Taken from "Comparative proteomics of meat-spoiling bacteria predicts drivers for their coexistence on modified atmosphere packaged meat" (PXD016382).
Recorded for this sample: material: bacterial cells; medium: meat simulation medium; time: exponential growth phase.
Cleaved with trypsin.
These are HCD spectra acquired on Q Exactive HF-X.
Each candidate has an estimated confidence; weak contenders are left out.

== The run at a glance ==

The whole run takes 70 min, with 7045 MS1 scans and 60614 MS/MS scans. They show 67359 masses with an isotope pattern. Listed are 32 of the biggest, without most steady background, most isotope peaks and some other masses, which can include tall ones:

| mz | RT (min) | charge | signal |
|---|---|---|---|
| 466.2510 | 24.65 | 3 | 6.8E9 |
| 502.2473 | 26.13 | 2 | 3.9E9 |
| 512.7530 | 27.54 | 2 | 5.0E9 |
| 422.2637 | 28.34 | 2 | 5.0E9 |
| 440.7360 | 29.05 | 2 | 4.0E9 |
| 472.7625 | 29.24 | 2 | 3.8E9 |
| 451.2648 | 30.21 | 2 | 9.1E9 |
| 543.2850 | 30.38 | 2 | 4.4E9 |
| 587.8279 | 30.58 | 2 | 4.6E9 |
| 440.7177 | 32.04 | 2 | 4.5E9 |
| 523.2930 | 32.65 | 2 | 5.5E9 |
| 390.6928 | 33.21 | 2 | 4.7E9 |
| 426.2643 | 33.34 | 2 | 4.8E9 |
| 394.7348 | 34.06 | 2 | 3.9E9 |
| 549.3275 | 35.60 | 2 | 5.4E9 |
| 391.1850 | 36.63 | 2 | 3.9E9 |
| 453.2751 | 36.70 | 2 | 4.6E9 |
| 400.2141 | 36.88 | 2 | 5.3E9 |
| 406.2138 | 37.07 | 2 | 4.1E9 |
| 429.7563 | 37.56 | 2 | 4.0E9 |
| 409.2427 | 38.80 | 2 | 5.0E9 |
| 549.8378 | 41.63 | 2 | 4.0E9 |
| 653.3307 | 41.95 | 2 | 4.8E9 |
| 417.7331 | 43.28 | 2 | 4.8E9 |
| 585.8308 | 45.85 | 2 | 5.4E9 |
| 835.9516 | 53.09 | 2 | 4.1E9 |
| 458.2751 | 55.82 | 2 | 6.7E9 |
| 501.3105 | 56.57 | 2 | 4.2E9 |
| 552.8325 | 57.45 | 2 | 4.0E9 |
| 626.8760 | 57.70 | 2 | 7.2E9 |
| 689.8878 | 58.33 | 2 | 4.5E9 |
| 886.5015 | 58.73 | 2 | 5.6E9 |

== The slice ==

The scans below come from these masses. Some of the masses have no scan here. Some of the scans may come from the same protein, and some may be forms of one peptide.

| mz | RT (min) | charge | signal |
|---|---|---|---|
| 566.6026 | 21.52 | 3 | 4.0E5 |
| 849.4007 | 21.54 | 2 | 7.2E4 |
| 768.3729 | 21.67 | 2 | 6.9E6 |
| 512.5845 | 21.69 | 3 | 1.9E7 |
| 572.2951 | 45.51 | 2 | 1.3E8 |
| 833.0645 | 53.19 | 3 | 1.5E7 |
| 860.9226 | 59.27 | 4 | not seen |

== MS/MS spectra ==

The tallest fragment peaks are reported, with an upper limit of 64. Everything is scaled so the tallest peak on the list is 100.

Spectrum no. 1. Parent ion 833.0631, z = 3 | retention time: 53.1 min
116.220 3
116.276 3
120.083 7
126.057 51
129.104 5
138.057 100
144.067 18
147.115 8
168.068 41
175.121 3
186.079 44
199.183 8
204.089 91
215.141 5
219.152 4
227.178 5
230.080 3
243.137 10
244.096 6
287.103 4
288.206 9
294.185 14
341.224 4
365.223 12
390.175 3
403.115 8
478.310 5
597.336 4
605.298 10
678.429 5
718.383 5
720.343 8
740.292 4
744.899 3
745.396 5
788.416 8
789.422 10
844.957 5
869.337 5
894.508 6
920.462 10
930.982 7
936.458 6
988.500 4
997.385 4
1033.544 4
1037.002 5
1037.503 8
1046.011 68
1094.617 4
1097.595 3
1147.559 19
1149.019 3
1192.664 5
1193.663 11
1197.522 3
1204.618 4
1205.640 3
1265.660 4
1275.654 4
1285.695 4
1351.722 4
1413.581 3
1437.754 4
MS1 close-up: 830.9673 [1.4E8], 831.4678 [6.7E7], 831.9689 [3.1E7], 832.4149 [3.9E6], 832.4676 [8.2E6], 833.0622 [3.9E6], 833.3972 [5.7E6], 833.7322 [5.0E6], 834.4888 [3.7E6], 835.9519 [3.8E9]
Best hit: DDGDISHEQSITDSLLAFK plus O-linked sugar of composition HexNAc2 (+406.159 Da), site not determined (fairly confident)
Source protein: YslB family protein (KIJ12_08885, A0A9Q3XTM6)
Annotated peaks: {"imm(F)": 120.083, "y_1-H2O": 129.104, "ox HexNAc fragment": 138.057, "ox HexNAc fragment": 144.067, "y_1": 147.115, "ox HexNAc-2H2O": 168.068, "ox HexNAc-H2O": 186.079, "int. LL-CO": 199.183, "ox HexNAc": 204.089, "int. IT": 215.141, "int. LL": 227.178, "y_2": 294.185, "y_3": 365.223, "b_4": 403.115, "y_4": 478.310, "y_6": 678.429, "b_7": 740.292, "y_13(2+)": 744.899, "y_13(2+)+i": 745.396, "y_14(2+)": 788.416, "y_15(2+)": 844.957, "b_8": 869.337, "y_8": 894.508, "y_17(2+)": 930.982, "y_18(2+)": 988.500, "b_9": 997.385, "Y0(2+)": 1046.011, "y_10": 1094.617, "Y1(2+)": 1147.559, "b_11": 1197.522, "y_11-NH3": 1205.640, "y_12": 1351.722, "b_13": 1413.581}

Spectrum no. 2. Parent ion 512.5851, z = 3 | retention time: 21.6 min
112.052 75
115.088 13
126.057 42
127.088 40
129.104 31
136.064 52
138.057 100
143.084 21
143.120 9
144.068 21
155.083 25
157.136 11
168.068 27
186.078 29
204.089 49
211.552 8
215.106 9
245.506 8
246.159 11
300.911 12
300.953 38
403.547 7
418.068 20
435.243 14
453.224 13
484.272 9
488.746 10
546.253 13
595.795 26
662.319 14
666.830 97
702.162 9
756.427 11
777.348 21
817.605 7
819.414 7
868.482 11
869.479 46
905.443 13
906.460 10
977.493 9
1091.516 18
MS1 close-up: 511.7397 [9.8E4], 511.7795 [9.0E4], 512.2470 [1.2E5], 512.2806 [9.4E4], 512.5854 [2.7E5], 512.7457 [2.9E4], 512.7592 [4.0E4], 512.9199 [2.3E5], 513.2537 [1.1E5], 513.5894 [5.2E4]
Best hit: AAVDAKDS(+203.08)EAEAR (fairly confident)
Source protein: ATP-dependent zinc metalloprotease FtsH (ftsH, A0A9Q3SWY9)
Annotated peaks: {"a_2": 115.088, "ox HexNAc fragment": 138.057, "b_2": 143.084, "ox HexNAc fragment": 144.068, "ox HexNAc-2H2O": 168.068, "ox HexNAc-H2O": 186.078, "ox HexNAc": 204.089, "int. VD": 215.106, "y_2": 246.159, "y_8(2+)": 453.224, "y_9(2+)": 488.746, "y_10(2+)": 546.253, "y_11(2+)": 595.795, "y_6": 662.319, "Y0(2+)": 666.830, "y_7": 777.348, "y_8": 905.443, "y_10": 1091.516}

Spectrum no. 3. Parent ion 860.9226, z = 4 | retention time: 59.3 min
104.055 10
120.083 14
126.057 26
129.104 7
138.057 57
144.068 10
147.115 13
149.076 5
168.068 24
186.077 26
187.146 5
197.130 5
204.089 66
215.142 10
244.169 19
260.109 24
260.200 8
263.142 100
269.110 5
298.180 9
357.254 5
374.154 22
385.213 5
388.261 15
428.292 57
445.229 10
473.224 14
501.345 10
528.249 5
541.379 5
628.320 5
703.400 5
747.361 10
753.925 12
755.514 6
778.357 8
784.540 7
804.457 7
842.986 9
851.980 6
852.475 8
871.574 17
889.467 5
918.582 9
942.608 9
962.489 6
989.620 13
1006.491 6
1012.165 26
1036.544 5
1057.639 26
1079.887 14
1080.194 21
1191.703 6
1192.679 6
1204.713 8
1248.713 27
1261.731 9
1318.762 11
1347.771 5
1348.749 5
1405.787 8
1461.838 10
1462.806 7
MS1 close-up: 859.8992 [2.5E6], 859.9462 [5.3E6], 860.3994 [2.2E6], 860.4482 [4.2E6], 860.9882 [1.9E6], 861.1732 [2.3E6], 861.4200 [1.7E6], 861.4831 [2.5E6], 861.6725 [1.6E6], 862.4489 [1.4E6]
Best hit: unknown

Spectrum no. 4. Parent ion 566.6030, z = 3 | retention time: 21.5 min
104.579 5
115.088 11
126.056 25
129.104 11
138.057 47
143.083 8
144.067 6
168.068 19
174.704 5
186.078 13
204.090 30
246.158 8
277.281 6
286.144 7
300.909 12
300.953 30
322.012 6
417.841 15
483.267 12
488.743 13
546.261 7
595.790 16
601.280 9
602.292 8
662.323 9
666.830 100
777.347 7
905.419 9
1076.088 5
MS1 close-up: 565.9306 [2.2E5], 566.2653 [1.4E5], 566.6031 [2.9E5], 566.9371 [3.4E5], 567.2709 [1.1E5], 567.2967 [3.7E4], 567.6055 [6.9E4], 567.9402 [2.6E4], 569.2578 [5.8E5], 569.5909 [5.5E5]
Best hit: AAVDAKDS(+365.13)EAEAR (fairly confident)
Source protein: ATP-dependent zinc metalloprotease FtsH (ftsH, A0A9Q3SWY9)
Annotated peaks: {"a_2": 115.088, "ox HexNAc fragment": 138.057, "b_2": 143.083, "ox HexNAc fragment": 144.067, "ox HexNAc-2H2O": 168.068, "ox HexNAc-H2O": 186.078, "ox HexNAc": 204.090, "y_2": 246.158, "int. AVD": 286.144, "y_9(2+)": 488.743, "y_10(2+)": 546.261, "y_11(2+)": 595.790, "y_6": 662.323, "Y0(2+)": 666.830, "y_7": 777.347}

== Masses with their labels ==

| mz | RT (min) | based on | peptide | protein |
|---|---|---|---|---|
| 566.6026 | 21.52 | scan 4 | AAVDAKDS(+365.13)EAEAR | ftsH |
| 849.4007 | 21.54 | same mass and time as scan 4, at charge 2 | AAVDAKDS(+365.13)EAEAR | ftsH |
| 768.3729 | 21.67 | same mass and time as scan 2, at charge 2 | AAVDAKDS(+203.08)EAEAR | ftsH |
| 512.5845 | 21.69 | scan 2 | AAVDAKDS(+203.08)EAEAR | ftsH |
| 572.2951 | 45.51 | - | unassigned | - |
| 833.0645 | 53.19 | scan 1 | DDGDISHEQSITDSLLAFK with O-linked sugar of composition HexNAc2 (+406.159 Da) (unlocalised) | YslB family protein (A0A9Q3XTM6) |
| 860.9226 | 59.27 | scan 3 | unassigned | - |